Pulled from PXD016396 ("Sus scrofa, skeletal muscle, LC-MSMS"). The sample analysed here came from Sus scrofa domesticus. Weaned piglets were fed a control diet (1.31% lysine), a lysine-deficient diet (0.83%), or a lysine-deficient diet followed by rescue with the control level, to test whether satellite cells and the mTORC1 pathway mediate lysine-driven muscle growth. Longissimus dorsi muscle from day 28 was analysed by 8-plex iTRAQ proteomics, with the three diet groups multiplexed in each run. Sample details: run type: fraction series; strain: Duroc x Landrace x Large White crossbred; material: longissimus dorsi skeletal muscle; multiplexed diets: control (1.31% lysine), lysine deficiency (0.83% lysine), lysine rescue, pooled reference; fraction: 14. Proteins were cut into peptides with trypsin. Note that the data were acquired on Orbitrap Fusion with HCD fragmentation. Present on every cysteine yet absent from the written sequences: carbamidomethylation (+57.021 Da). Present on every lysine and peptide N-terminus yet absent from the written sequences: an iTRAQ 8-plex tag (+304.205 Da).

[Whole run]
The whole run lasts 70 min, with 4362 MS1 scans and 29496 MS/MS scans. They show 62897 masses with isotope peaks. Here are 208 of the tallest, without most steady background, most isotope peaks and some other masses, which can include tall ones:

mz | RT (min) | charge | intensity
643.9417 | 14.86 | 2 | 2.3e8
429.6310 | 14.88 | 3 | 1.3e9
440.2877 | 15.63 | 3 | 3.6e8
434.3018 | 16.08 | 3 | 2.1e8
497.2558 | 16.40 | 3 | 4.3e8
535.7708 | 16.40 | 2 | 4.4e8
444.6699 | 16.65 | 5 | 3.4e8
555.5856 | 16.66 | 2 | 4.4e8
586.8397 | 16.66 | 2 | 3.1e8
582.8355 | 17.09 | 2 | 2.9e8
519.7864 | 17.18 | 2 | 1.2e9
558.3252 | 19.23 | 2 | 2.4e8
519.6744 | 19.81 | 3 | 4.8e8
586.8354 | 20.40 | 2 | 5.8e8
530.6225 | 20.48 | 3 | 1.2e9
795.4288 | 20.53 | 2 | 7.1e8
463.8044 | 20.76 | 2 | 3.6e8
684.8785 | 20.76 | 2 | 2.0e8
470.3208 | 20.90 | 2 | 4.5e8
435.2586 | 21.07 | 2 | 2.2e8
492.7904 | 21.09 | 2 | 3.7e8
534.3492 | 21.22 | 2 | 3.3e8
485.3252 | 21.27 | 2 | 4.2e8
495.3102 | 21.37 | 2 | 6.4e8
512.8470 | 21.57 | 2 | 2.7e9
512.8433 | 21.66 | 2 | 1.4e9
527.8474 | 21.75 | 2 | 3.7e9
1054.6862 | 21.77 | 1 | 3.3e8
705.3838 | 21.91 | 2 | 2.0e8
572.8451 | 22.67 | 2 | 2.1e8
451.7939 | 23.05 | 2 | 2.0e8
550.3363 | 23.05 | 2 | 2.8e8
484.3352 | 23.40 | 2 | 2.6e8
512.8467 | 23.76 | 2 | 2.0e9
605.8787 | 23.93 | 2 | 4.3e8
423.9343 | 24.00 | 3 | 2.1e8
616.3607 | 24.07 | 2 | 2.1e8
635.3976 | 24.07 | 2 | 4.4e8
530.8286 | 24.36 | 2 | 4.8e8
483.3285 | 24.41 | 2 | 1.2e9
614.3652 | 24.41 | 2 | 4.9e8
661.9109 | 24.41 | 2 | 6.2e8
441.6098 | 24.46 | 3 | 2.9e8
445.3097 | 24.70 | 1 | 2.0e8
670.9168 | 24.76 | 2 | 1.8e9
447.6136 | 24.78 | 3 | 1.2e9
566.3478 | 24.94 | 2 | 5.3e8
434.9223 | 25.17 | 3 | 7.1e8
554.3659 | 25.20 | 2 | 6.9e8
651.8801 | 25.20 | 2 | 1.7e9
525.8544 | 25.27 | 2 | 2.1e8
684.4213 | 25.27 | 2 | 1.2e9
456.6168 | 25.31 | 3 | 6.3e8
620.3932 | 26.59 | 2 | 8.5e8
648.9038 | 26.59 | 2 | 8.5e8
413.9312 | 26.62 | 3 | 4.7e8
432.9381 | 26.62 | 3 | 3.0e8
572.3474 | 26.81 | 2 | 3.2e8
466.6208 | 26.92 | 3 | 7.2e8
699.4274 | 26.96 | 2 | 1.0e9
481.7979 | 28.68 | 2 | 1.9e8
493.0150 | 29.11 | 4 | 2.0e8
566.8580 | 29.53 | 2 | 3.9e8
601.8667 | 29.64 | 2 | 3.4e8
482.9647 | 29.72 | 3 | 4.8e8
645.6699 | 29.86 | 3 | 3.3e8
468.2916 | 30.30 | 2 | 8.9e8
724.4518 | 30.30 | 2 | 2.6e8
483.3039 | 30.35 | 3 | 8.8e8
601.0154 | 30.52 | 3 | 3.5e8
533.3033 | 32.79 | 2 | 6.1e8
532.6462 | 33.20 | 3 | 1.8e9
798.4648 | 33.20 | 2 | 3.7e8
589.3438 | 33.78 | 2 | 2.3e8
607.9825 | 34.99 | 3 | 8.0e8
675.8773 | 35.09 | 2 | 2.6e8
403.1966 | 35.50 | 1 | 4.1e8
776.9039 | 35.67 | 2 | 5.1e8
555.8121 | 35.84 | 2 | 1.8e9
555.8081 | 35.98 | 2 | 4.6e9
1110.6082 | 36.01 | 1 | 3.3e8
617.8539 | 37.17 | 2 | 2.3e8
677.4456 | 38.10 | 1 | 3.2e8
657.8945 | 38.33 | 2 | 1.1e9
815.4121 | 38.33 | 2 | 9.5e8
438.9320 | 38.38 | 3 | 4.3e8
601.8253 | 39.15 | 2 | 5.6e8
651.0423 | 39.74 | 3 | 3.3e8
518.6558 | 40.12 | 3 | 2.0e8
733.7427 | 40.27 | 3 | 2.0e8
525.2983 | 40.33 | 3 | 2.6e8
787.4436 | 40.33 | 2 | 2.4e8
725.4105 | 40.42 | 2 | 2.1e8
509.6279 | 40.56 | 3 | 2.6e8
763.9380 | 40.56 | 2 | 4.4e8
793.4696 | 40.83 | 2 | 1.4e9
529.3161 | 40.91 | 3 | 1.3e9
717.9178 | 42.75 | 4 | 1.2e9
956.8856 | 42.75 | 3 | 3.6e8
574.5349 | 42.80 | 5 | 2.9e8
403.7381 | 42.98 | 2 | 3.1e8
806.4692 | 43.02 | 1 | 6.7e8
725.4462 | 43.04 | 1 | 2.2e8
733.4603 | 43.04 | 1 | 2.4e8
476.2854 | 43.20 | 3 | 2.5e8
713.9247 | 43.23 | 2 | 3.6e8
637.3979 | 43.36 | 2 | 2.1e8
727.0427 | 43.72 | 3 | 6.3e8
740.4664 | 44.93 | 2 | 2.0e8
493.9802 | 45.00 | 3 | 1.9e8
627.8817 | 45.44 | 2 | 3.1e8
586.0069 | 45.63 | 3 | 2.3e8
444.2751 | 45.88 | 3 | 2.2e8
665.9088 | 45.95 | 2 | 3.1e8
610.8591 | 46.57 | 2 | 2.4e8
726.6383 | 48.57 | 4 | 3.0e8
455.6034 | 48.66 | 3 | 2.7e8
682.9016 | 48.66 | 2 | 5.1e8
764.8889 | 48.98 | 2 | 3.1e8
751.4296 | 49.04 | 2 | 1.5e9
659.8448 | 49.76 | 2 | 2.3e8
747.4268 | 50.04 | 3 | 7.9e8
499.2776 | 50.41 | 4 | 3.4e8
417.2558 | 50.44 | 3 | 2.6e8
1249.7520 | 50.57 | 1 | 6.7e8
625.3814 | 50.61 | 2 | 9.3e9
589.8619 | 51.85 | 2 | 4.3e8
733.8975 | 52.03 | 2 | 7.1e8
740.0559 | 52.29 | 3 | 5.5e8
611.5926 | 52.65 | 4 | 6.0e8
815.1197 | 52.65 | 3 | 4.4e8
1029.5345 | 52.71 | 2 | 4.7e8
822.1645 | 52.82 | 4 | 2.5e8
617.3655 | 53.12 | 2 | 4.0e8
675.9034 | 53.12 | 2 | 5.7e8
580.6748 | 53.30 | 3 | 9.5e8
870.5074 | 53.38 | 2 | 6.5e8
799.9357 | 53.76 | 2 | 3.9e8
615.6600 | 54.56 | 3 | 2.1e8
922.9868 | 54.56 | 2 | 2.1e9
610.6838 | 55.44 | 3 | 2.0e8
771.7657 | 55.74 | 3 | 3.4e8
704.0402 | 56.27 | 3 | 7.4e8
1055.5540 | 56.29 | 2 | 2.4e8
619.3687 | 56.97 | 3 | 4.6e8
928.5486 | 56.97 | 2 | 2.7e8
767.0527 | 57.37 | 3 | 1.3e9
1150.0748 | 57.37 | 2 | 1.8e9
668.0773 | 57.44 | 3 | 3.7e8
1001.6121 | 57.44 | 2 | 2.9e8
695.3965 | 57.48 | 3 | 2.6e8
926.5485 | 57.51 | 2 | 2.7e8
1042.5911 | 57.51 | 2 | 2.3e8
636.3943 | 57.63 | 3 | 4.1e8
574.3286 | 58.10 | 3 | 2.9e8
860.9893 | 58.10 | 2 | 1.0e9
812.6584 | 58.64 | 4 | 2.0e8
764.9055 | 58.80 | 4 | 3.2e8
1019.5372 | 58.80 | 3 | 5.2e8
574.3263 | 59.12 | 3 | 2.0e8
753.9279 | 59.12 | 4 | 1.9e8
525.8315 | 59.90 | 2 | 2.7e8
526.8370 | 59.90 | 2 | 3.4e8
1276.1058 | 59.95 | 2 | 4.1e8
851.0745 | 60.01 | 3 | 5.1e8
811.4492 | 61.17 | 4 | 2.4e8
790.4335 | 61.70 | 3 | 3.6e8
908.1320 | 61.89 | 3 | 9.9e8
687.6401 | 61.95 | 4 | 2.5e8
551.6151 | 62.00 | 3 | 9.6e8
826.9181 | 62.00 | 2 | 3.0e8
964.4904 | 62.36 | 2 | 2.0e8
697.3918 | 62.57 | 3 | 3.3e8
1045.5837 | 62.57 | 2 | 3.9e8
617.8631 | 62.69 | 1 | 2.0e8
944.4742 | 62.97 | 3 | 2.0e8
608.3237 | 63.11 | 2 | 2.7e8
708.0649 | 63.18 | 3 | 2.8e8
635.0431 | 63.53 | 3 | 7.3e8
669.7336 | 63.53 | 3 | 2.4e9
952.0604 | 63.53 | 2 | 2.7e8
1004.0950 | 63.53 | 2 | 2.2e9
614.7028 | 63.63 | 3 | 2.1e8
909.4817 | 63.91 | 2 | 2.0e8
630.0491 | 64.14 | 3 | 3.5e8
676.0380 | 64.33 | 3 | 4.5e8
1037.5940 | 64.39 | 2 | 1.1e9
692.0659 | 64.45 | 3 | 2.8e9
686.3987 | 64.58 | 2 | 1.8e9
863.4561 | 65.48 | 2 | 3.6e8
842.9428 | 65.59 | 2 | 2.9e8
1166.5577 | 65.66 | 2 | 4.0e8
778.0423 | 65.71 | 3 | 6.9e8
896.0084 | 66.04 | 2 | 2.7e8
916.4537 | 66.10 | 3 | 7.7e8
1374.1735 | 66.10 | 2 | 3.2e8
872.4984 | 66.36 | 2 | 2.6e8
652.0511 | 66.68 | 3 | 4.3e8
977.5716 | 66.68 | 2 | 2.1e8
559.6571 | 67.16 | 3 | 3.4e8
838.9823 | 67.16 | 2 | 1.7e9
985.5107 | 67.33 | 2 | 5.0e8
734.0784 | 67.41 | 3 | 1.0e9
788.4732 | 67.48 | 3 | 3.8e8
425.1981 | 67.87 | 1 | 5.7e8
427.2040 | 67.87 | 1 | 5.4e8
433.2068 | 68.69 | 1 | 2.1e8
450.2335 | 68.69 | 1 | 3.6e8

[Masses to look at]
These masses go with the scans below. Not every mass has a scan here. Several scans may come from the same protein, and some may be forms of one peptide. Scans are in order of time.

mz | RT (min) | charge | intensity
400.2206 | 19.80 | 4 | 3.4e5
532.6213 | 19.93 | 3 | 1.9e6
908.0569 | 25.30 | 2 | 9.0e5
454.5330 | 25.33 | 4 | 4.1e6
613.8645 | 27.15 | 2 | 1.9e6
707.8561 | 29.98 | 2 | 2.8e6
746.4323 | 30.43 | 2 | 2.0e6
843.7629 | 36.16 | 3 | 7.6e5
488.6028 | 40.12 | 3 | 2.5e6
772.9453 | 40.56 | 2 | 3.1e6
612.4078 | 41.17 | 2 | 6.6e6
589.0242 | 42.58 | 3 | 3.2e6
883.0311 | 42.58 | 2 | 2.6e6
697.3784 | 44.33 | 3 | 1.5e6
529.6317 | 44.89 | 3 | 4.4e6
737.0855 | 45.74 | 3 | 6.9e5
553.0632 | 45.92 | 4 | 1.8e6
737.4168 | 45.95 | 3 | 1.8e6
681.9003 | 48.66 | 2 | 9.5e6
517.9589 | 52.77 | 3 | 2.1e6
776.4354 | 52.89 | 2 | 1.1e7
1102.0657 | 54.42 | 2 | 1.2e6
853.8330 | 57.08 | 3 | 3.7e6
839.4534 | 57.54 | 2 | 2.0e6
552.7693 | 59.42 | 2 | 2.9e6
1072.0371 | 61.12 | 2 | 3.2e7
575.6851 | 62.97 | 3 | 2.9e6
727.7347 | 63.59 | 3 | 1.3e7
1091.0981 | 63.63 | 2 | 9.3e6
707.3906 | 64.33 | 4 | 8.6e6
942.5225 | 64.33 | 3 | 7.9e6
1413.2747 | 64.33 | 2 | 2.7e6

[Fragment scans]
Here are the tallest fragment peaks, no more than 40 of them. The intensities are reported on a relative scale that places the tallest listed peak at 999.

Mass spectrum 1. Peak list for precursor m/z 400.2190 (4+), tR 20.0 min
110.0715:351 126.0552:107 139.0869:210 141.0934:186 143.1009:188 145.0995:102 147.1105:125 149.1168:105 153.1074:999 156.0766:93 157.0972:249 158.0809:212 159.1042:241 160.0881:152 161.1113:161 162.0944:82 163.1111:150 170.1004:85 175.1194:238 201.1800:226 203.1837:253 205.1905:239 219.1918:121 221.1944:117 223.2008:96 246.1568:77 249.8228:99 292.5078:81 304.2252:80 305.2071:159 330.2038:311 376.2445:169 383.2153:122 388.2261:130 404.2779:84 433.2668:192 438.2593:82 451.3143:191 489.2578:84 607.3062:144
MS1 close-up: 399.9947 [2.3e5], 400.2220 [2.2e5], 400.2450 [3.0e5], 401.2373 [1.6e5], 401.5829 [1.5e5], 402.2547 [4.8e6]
Fragment matches:
ion	m/z
Imm-H	110.0715
y1	175.1194
y2	246.1568
b1	376.2445
y3	383.2153
b2	433.2668
y5	607.3062
ID: AGLTDQVSHHAR with an M+2 precursor (0.99)
From: Atlastin GTPase 2 (ATL2, A0A4X1T1P4)

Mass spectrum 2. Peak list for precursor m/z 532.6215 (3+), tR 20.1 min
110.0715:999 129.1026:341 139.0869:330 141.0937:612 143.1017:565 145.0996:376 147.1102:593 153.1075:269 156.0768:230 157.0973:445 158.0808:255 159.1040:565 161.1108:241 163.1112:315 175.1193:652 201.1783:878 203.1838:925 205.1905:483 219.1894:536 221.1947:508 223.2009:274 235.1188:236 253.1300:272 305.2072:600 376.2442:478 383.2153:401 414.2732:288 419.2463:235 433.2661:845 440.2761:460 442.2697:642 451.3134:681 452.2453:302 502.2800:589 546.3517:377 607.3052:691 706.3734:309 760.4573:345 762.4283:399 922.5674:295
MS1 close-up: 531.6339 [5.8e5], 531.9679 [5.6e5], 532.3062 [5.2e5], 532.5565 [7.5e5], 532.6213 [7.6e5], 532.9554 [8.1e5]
Fragment matches:
ion	m/z
Imm-H	110.0715
y1	175.1193
b1	376.2442
y3	383.2153
b2	433.2661
b3	546.3517
y5	607.3052
y6	706.3734
b5	762.4283
ID: AGLTDQVSHHAR (0.99)
From: Atlastin GTPase 2 (ATL2, A0A4X1T1P4)

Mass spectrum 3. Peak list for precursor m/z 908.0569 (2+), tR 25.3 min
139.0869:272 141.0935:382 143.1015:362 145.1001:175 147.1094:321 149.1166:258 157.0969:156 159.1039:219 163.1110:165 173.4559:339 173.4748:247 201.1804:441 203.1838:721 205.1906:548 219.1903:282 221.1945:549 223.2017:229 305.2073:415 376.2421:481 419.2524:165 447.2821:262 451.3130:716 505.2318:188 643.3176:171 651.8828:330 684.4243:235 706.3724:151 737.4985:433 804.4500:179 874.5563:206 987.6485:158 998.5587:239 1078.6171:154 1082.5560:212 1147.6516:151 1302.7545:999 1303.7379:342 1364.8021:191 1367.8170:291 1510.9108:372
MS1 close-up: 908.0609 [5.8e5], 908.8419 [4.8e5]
Fragment matches:
ion	m/z
tag ion	305.2073
y1	451.3130
b1	737.4985
b2	874.5563
b3	987.6485
y6	1078.6171
b6	1364.8021
ID: KHLYVDK (0.90)
From: Succinate--CoA ligase [ADP/GDP-forming] subunit alpha, mitochondrial (SUCLG1, O19069)

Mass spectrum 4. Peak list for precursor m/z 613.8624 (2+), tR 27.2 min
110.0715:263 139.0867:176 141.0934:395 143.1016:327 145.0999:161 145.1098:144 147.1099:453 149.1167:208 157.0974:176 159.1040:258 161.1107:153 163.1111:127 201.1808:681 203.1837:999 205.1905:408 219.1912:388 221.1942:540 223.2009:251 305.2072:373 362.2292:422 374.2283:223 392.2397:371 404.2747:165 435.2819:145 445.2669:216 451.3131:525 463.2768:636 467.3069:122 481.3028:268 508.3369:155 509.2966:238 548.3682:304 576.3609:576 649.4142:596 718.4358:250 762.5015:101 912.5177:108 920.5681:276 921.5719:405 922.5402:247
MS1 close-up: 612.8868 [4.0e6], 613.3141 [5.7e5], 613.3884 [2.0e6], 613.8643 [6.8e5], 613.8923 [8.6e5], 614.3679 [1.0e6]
Fragment matches: none made
ID: no peptide assigned

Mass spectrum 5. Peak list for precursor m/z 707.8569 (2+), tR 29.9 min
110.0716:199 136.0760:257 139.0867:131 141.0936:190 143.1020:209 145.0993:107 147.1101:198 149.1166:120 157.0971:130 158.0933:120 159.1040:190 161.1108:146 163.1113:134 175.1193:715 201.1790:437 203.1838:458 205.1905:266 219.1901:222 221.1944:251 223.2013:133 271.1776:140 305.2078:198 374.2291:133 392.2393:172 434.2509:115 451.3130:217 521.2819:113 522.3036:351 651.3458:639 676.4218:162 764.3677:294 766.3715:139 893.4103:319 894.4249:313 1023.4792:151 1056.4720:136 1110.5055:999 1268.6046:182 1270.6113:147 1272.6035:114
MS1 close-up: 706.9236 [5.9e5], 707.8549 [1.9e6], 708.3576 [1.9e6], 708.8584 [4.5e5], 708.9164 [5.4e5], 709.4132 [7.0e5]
Fragment matches:
ion	m/z
Imm-Y	136.0760
y1-NH3	158.0933
y1	175.1193
y2-NH3	271.1776
b1	392.2393
b2	521.2819
y4	522.3036
y5	651.3458
b4	764.3677
y6	766.3715
b5	893.4103
y7	894.4249
y8	1023.4792
b6	1056.4720
b7-NH3	1110.5055
ID: SEQDEYALR (0.99)
From: Trifunctional enzyme subunit beta, mitochondrial (HADHB, A0A8D1ME30)

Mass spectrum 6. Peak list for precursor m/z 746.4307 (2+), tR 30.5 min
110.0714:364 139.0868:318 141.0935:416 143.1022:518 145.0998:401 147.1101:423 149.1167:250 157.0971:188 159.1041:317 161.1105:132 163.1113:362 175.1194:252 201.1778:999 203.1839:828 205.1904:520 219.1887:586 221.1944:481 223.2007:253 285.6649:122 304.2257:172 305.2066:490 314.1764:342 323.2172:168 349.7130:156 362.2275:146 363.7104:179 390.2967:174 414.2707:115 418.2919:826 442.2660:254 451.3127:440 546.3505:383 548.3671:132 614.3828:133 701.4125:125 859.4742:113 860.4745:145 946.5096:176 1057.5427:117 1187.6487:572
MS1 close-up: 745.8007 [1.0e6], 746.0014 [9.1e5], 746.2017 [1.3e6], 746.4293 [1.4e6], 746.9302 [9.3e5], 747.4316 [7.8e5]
Fragment matches:
ion	m/z
a1	390.2967
b1	418.2919
y1	451.3127
b2	546.3505
y2	614.3828
y3	701.4125
y5	859.4742
b6-H2O	860.4745
y6	946.5096
y7-NH3	1057.5427
ID: LQSGTSYK (0.99)
From: Trifunctional enzyme subunit beta, mitochondrial (HADHB, A0A8D1ME30)

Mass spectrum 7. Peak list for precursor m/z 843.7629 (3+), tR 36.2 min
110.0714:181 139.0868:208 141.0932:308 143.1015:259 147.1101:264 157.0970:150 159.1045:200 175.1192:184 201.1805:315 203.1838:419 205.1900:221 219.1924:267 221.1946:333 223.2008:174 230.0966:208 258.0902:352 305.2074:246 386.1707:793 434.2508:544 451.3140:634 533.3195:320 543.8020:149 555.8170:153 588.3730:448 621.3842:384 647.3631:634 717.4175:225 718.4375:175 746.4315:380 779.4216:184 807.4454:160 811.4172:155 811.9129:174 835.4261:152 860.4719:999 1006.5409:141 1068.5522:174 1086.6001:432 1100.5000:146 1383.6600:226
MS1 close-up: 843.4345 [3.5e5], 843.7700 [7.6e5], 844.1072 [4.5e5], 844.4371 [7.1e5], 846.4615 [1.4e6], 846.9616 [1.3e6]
Fragment matches:
ion	m/z
Imm-H	110.0714
int PC-CO	230.0966
int PC	258.0902
b1	434.2508
y1	451.3140
b2	533.3195
y6^2	543.8020
y2	588.3730
b3	647.3631
a4	718.4375
b4	746.4315
y11^2	835.4261
b5	860.4719
y6	1086.6001
ID: EVNVNPCPTQPCQLHK (0.90)
From: NPC intracellular cholesterol transporter 2 (NPC2, O97763)

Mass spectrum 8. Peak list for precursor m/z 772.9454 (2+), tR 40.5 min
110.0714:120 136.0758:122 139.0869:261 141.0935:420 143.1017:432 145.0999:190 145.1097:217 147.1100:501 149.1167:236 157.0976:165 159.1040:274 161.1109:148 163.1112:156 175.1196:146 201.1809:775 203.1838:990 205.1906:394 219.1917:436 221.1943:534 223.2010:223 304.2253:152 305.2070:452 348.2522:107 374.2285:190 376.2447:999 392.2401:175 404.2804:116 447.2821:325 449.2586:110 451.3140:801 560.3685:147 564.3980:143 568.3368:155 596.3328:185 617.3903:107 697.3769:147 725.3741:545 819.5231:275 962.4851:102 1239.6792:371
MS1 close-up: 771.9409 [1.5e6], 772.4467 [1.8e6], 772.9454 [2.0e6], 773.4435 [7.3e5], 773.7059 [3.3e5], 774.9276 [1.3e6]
Fragment matches:
ion	m/z
b1	392.2401
b2	449.2586
y1	451.3140
y2	564.3980
a3	568.3368
b3	596.3328
a4	697.3769
b4	725.3741
y5	819.5231
b7-H2O	962.4851
ID: SGFEPASLK with an M+1 precursor (0.90)

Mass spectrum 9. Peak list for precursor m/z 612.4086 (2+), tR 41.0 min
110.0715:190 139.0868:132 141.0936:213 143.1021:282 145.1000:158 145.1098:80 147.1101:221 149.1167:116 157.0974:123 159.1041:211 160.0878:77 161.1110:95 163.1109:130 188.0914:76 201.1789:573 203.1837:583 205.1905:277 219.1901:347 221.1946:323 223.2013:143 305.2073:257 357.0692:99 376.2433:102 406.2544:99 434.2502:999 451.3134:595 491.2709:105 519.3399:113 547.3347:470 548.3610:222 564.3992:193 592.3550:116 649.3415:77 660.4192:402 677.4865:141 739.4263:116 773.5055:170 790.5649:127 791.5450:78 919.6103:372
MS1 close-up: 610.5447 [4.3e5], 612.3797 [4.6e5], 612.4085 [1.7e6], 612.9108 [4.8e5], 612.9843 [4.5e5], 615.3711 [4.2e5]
Fragment matches: none made
ID: unidentified

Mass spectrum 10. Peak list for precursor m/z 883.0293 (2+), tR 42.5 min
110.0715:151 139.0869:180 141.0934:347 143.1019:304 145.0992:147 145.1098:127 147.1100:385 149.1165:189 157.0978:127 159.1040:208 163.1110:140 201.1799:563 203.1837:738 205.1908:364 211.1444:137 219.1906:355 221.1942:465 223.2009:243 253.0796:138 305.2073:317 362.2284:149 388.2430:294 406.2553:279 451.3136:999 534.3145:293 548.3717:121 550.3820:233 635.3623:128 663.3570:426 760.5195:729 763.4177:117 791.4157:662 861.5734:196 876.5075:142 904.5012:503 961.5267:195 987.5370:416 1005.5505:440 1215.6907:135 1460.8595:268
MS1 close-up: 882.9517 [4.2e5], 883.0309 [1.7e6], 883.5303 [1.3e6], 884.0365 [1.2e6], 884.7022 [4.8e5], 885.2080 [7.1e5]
Fragment matches:
ion	m/z
int PL	211.1444
b1	406.2553
y1	451.3136
b2	534.3145
y2	550.3820
a3	635.3623
b3	663.3570
y4	760.5195
a4	763.4177
b4	791.4157
y5	861.5734
a5	876.5075
b5	904.5012
b6-H2O	987.5370
b6	1005.5505
b8	1215.6907
ID: TQEQLTPLVK (0.99)
From: Apolipoprotein A-II (APOA2, A0A4X1VK69)

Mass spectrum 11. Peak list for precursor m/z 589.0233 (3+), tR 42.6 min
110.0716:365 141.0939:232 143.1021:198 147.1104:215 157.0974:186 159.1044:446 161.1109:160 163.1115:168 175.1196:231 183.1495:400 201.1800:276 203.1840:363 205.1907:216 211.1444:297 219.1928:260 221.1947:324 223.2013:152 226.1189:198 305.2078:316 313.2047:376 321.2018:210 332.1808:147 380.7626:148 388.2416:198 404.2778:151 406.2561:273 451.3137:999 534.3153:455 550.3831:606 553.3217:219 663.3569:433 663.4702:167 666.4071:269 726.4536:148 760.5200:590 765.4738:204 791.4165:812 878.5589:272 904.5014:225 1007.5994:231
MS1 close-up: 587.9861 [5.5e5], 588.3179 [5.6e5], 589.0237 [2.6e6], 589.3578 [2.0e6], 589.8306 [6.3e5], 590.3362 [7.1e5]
The same neutral mass as scan 10, in a different charge state and at about the same time. Shared peaks include that scan's b1, b2, b3, b4, b5, y1, y2 and y4.
Fragment matches:
ion	m/z
tag ion	305.2078
y4^2	380.7626
b1	406.2561
y1	451.3137
b2	534.3153
y2	550.3831
b3	663.3569
y3	663.4702
y4	760.5200
b4	791.4165
b5	904.5014
ID: TQEQLTPLVK (0.99)
From: Apolipoprotein A-II (APOA2, A0A4X1VK69)

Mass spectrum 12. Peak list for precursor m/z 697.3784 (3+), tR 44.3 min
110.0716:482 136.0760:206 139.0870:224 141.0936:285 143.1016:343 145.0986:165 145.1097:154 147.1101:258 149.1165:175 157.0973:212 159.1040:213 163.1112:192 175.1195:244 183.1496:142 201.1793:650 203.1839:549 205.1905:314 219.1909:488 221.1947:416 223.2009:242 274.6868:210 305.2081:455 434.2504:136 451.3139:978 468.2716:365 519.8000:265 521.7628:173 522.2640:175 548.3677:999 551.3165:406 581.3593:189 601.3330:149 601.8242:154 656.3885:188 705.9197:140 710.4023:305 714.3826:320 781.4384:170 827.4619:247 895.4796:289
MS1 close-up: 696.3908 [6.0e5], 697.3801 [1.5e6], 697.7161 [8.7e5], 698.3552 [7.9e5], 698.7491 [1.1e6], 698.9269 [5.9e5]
Fragment matches:
ion	m/z
Imm-Y	136.0760
y2^2	274.6868
y1	451.3139
b1	468.2716
y2	548.3677
b2	581.3593
b3	710.4023
b4	781.4384
b5	895.4796
ID: YLEANM[+15.9949]TQSALPK (0.99)
From: Obg-like ATPase 1 (OLA1, A0A8D1BHG0)

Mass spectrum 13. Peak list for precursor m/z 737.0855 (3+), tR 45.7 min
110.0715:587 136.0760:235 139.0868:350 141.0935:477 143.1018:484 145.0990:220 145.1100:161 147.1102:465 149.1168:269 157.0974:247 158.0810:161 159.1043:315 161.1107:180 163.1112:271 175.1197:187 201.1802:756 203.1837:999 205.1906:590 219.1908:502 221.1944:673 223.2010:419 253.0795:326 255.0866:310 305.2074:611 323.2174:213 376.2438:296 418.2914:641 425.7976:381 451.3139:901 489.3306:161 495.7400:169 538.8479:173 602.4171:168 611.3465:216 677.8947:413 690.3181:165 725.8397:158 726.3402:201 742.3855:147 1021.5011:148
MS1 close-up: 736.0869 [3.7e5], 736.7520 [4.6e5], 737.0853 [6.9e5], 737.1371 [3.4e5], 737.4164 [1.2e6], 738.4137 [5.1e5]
Fragment matches:
ion	m/z
Imm-Y	136.0760
b1	418.2914
b2^2	425.7976
y1	451.3139
b4^2	538.8479
y2	611.3465
b6^2	677.8947
y3	742.3855
ID: LKPEYDIMCK (0.99)
From: Obg-like ATPase 1 (OLA1, A0A8D1BHG0)

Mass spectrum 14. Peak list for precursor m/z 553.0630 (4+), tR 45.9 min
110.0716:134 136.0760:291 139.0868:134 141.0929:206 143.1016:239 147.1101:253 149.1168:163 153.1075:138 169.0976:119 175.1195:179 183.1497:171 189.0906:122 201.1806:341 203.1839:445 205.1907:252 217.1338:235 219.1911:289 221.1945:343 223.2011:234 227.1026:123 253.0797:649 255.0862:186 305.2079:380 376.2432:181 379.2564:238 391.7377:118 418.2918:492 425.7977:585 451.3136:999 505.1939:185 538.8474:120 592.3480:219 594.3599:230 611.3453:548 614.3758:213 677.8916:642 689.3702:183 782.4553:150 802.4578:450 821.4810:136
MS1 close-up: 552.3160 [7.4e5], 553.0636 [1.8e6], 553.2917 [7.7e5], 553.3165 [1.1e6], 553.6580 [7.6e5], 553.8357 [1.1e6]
Same neutral mass as scan 13, in a different charge state and at about the same time. Recurring here: scan 13's b1, b2^2, b4^2, b6^2, y1 and y2.
Fragment matches:
ion	m/z
Imm-Y	136.0760
tag ion	305.2079
b1	418.2918
b2^2	425.7977
y1	451.3136
b4^2	538.8474
y2	611.3453
b6^2	677.8916
ID: LKPEYDIMCK (0.99)
From: Obg-like ATPase 1 (OLA1, A0A8D1BHG0)

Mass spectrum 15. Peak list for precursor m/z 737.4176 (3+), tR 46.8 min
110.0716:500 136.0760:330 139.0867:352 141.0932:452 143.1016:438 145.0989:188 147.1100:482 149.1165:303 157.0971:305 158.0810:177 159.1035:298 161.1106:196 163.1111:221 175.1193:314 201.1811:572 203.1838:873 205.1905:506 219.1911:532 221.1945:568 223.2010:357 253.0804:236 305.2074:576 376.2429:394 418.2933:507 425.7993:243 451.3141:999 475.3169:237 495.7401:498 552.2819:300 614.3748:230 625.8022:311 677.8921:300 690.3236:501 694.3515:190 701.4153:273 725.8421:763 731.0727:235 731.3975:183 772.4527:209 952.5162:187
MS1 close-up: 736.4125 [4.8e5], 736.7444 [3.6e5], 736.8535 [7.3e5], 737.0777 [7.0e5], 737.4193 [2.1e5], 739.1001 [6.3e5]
Fragment matches:
ion	m/z
Imm-Y	136.0760
b1	418.2933
b2^2	425.7993
y1	451.3141
b6^2	677.8921
precursor-H2O^3	731.0727
ID: LKPEYDIMCK with an M+1 precursor (0.40)
From: Obg-like ATPase 1 (OLA1, A0A8D1BHG0), if the peptide is right

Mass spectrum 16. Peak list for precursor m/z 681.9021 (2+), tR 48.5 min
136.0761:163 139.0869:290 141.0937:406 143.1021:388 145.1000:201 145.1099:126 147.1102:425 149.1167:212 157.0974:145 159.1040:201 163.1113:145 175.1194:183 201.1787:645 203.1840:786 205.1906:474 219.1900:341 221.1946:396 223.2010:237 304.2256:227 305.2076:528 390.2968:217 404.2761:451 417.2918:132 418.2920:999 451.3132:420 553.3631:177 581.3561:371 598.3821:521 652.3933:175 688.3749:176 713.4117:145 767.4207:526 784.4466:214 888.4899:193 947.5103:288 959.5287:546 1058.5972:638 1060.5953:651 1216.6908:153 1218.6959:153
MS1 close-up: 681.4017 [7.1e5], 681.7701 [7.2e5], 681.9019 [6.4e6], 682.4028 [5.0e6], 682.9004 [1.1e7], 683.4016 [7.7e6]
Fragment matches:
ion	m/z
y1	175.1194
y7	688.3749
y9	888.4899
y10	959.5287
ID: VASILATGGNR (0.90)
From: Growth hormone inducible transmembrane protein (GHITM, A0A8D1XT50)

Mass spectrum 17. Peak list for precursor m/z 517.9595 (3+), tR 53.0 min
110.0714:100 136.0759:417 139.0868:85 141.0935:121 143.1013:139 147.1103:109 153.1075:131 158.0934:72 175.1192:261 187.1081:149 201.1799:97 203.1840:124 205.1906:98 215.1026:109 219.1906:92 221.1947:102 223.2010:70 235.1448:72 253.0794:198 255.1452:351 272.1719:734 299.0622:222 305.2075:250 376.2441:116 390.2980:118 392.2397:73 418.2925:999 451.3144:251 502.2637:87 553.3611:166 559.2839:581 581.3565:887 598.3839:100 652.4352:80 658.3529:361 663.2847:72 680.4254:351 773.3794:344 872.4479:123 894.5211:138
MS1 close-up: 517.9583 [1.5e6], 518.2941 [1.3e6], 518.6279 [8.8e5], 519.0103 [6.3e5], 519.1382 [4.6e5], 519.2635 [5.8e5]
Fragment matches:
ion	m/z
Imm-Y	136.0759
y1-NH3	158.0934
y1	175.1192
int VD-CO	187.1081
int VD	215.1026
y2-NH3	255.1452
y2	272.1719
a1	390.2980
b1	418.2925
y4	502.2637
a2	553.3611
y5	559.2839
b2	581.3565
a3	652.4352
y6	658.3529
b3	680.4254
y7	773.3794
y8	872.4479
b5	894.5211
ID: IYVVDVGTEPR (0.99)
From: Methanethiol oxidase (SELENBP1, A0A8D1G709)

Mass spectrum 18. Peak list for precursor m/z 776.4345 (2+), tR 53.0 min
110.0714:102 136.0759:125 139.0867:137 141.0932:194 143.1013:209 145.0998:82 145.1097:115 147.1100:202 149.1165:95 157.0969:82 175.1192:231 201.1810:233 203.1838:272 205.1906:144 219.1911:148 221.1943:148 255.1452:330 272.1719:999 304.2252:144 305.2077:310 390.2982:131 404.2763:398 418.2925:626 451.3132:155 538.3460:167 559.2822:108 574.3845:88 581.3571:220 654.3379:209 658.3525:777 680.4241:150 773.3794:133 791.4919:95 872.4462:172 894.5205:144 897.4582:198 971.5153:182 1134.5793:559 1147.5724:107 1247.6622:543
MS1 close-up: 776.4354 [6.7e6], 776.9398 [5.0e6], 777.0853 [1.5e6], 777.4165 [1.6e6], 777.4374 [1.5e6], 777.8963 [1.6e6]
Same neutral mass as scan 17, at another charge and at about the same time. The peaks in common include that scan's b3, b5, y1, y2, y5, y6, y7 and y8.
Fragment matches:
ion	m/z
Imm-Y	136.0759
int VG	157.0969
y1	175.1192
y2-NH3	255.1452
y2	272.1719
a1	390.2982
b1	418.2925
y5	559.2822
b2	581.3571
y6	658.3525
b3	680.4241
y7	773.3794
y8	872.4462
b5	894.5205
y9	971.5153
y10	1134.5793
ID: IYVVDVGTEPR (0.99)
From: Methanethiol oxidase (SELENBP1, A0A8D1G709)

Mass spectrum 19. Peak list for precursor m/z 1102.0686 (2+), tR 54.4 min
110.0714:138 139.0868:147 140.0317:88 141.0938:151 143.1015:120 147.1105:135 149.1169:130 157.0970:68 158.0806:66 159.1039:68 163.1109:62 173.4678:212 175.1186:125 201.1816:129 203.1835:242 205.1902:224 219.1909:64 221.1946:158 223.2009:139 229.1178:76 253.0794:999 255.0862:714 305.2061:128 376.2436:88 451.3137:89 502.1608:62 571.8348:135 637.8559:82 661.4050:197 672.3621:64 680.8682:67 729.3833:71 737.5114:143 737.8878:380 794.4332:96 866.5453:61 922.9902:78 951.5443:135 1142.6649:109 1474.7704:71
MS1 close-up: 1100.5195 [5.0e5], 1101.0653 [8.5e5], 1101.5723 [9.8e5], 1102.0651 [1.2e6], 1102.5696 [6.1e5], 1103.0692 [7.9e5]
Fragment matches: none made
ID: not identified

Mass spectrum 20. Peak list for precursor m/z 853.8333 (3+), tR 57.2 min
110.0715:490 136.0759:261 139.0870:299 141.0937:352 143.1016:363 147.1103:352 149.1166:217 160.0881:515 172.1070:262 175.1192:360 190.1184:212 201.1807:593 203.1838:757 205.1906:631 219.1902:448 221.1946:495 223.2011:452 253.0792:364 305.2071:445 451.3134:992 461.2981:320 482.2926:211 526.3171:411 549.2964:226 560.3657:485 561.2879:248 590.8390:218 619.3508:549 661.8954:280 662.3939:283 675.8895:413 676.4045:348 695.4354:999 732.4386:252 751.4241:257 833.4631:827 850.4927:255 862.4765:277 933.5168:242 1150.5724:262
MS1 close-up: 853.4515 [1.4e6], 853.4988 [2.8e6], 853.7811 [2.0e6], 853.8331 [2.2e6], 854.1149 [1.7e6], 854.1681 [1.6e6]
Fragment matches:
ion	m/z
y1	451.3134
b4^2	526.3171
b5^2	590.8390
b6^2	619.3508
b7^2	675.8895
y3	695.4354
b8^2	732.4386
b10^2	833.4631
ID: KAQDEGLLSDVVPFK with an M+1 precursor (0.99)
From: Trifunctional enzyme subunit beta, mitochondrial (HADHB, A0A8D1ME30)

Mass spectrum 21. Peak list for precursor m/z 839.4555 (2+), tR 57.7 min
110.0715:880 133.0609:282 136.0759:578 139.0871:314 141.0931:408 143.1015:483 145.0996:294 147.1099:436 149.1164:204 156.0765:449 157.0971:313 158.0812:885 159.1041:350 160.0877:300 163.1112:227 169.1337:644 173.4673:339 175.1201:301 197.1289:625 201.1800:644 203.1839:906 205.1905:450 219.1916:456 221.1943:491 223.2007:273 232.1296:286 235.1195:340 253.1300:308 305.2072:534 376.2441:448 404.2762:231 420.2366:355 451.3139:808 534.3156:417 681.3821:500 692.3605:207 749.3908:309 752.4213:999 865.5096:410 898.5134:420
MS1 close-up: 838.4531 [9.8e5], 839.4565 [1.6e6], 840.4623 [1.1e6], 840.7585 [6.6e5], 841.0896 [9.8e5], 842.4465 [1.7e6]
Fragment matches:
ion	m/z
y1	133.0609
y2	232.1296
b1	376.2441
b3	534.3156
b4	681.3821
b5	752.4213
b6	865.5096
ID: ASAFALQEQPVVN (0.99)
From: Dihydrolipoyllysine-residue succinyltransferase component of 2-oxoglutarate dehydrogenase complex, mitochondrial (DLST, Q9N0F1)

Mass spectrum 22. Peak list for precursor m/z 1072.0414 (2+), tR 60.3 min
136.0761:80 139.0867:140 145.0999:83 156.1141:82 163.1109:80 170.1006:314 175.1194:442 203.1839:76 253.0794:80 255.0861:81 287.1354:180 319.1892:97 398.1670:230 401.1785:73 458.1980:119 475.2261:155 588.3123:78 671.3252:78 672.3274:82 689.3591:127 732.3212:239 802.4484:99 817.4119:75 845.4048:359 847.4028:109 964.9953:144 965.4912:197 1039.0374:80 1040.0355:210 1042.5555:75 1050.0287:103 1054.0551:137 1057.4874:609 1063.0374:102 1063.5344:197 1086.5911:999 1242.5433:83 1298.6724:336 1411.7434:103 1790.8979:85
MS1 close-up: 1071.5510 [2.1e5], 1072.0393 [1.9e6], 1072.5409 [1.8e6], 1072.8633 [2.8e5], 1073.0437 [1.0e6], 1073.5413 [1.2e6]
Fragment matches: none made
ID: none found

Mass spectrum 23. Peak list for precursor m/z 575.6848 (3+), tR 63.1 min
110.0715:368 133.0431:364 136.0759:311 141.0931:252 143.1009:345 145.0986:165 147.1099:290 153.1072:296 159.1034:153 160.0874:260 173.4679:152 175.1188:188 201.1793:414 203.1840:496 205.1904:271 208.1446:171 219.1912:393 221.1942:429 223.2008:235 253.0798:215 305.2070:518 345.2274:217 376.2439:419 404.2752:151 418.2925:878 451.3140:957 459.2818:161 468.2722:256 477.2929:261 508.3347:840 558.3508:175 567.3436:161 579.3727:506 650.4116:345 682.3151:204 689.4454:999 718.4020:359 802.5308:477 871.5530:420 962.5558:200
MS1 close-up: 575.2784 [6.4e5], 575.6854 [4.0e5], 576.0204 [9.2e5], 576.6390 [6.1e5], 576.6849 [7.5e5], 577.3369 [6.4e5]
Fragment matches:
ion	m/z
Imm-C(cam)	133.0431
b1	376.2439
y1	451.3140
b2-H2O	459.2818
b2	477.2929
y2	508.3347
b3-H2O	558.3508
y3	579.3727
y4	650.4116
b4	689.4454
b5	802.5308
b6	962.5558
ID: ATVLLCLAAGK (0.99)
From: Trans-1,2-dihydrobenzene-1,2-diol dehydrogenase (DHDH, Q9TV69)

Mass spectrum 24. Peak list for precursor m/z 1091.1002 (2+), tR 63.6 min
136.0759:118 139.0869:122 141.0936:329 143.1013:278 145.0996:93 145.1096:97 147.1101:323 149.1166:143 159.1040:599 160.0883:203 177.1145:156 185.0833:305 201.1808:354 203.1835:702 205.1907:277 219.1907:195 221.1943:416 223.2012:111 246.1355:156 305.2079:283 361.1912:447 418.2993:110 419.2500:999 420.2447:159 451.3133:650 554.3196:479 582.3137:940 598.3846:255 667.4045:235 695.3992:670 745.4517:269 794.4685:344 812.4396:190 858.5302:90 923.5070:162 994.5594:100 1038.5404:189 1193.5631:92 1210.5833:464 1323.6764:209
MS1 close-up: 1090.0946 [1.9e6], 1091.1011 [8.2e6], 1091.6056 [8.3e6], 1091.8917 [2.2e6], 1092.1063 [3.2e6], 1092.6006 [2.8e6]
Fragment matches:
ion	m/z
Imm-Y	136.0759
b1	419.2500
y1	451.3133
a2	554.3196
b2	582.3137
y2	598.3846
a3	667.4045
b3	695.3992
y3	745.4517
b4	794.4685
y4	858.5302
b5	923.5070
b6	1038.5404
b8-NH3	1193.5631
b8	1210.5833
b9	1323.6764
ID: NYIVEDGDIIFFK (0.99)
From: Obg-like ATPase 1 (OLA1, A0A8D1BHG0)

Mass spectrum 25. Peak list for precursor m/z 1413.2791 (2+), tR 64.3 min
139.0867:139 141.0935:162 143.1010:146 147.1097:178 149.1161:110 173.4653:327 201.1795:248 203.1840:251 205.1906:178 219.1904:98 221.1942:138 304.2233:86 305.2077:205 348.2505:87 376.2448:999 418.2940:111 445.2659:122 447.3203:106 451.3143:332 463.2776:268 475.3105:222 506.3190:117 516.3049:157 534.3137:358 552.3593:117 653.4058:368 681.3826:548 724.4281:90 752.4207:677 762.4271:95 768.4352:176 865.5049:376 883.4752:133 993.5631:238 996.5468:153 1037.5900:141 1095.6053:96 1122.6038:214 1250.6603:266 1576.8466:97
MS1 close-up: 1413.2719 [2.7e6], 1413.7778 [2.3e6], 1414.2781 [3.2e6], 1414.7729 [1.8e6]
Against scan 21, this peptide measures about 1147.65 Da heavier. Recurring here: scan 21's b1, b3, b4, b5 and b6.
Fragment matches:
ion	m/z
tag ion	305.2077
a1	348.2505
b1	376.2448
b2-H2O	445.2659
y1	451.3143
b2	463.2776
a3	506.3190
b3-H2O	516.3049
b3	534.3137
y2	552.3593
y3	653.4058
b4	681.3826
a5	724.4281
b5	752.4207
y4	768.4352
b6	865.5049
y5	883.4752
b7	993.5631
y6	996.5468
y7	1095.6053
b8	1122.6038
b9	1250.6603
ID: ASAFALQEQPVVNAVIDDTTK (0.99)
From: Dihydrolipoyllysine-residue succinyltransferase component of 2-oxoglutarate dehydrogenase complex, mitochondrial (DLST, Q9N0F1)

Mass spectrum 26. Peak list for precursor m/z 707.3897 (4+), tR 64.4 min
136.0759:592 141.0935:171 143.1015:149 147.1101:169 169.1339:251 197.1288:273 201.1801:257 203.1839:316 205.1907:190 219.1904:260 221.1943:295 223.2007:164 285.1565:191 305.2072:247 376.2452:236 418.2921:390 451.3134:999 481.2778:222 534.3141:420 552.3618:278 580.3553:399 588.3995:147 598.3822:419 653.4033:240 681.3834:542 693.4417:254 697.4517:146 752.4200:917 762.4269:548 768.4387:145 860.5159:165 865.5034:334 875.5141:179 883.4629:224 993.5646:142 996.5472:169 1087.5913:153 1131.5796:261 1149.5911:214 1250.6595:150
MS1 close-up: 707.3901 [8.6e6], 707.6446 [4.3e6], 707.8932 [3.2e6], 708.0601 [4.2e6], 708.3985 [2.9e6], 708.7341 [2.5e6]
Fragment matches:
ion	m/z
int PV-CO	169.1339
int PV	197.1288
int VNA	285.1565
b1	376.2452
y1	451.3134
int PVVNA	481.2778
b3	534.3141
y2	552.3618
y3	653.4033
b4	681.3834
b5	752.4200
y4	768.4387
b6	865.5034
y5	883.4629
b7	993.5646
y6	996.5472
b9	1250.6595
ID: ASAFALQEQPVVNAVIDDTTK with an M+1 precursor (0.90); ASAFALQEQPVVN[+0.9840]AVIDDTTK (0.10)
The 1 Da shift has two readings: isotope or deamidation.
From: Dihydrolipoyllysine-residue succinyltransferase component of 2-oxoglutarate dehydrogenase complex, mitochondrial (DLST, Q9N0F1)

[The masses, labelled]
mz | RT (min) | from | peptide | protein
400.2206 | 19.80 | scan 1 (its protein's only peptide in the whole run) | AGLTDQVSHHAR with an M+2 precursor | ATL2 (rests on one peptide)
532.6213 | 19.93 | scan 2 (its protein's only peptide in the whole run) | AGLTDQVSHHAR | ATL2 (rests on one peptide)
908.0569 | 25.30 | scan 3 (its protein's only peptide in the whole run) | KHLYVDK | SUCLG1 (rests on one peptide)
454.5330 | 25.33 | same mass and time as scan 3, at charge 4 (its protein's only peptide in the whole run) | KHLYVDK | SUCLG1 (rests on one peptide)
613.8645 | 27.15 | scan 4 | unlabelled | -
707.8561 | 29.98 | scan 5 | SEQDEYALR | HADHB
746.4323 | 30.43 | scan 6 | LQSGTSYK | HADHB
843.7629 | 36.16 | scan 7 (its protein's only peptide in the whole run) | EVNVNPCPTQPCQLHK | NPC2 (rests on one peptide)
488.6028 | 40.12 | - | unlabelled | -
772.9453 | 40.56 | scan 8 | SGFEPASLK with an M+1 precursor | -
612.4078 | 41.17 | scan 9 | unlabelled | -
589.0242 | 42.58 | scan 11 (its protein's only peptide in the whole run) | TQEQLTPLVK | APOA2 (rests on one peptide)
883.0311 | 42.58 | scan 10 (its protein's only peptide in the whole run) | TQEQLTPLVK | APOA2 (rests on one peptide)
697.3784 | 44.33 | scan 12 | YLEANM[+15.9949]TQSALPK | OLA1
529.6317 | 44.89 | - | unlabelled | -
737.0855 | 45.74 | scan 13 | LKPEYDIMCK | OLA1
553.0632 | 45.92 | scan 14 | LKPEYDIMCK | OLA1
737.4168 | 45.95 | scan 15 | LKPEYDIMCK with an M+1 precursor (only a guess) | OLA1, if the peptide is right
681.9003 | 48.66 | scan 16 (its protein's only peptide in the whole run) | VASILATGGNR | GHITM (rests on one peptide)
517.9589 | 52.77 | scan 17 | IYVVDVGTEPR | SELENBP1
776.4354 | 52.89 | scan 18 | IYVVDVGTEPR | SELENBP1
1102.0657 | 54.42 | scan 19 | unlabelled | -
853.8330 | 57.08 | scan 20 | KAQDEGLLSDVVPFK with an M+1 precursor | HADHB
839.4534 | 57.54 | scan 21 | ASAFALQEQPVVN | DLST
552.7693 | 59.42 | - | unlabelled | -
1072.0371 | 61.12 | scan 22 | unlabelled | -
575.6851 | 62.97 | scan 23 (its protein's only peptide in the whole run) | ATVLLCLAAGK | DHDH (rests on one peptide)
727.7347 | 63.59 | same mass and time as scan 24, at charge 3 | NYIVEDGDIIFFK | OLA1
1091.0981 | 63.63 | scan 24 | NYIVEDGDIIFFK | OLA1
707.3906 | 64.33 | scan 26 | ASAFALQEQPVVNAVIDDTTK with an M+1 precursor | DLST
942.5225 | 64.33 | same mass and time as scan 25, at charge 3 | ASAFALQEQPVVNAVIDDTTK | DLST
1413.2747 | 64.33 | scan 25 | ASAFALQEQPVVNAVIDDTTK | DLST

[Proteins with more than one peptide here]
- Scans 5, 6 and 20: 3 peptides of Trifunctional enzyme subunit beta, mitochondrial (HADHB, A0A8D1ME30). These scans cover residues 102-109, 276-284 and 291-305 of its 534 residues.
- Scans 12, 13, 14 and 24: 3 peptides of Obg-like ATPase 1 (OLA1, A0A8D1BHG0). These scans cover residues 197-206, 300-312 and 392-404 of its 414 residues. Scan 15 may belong here too.
- Scans 21, 25 and 26: 2 peptides of Dihydrolipoyllysine-residue succinyltransferase component of 2-oxoglutarate dehydrogenase complex, mitochondrial (DLST, Q9N0F1). These scans cover residues 289-309 of its 455 residues.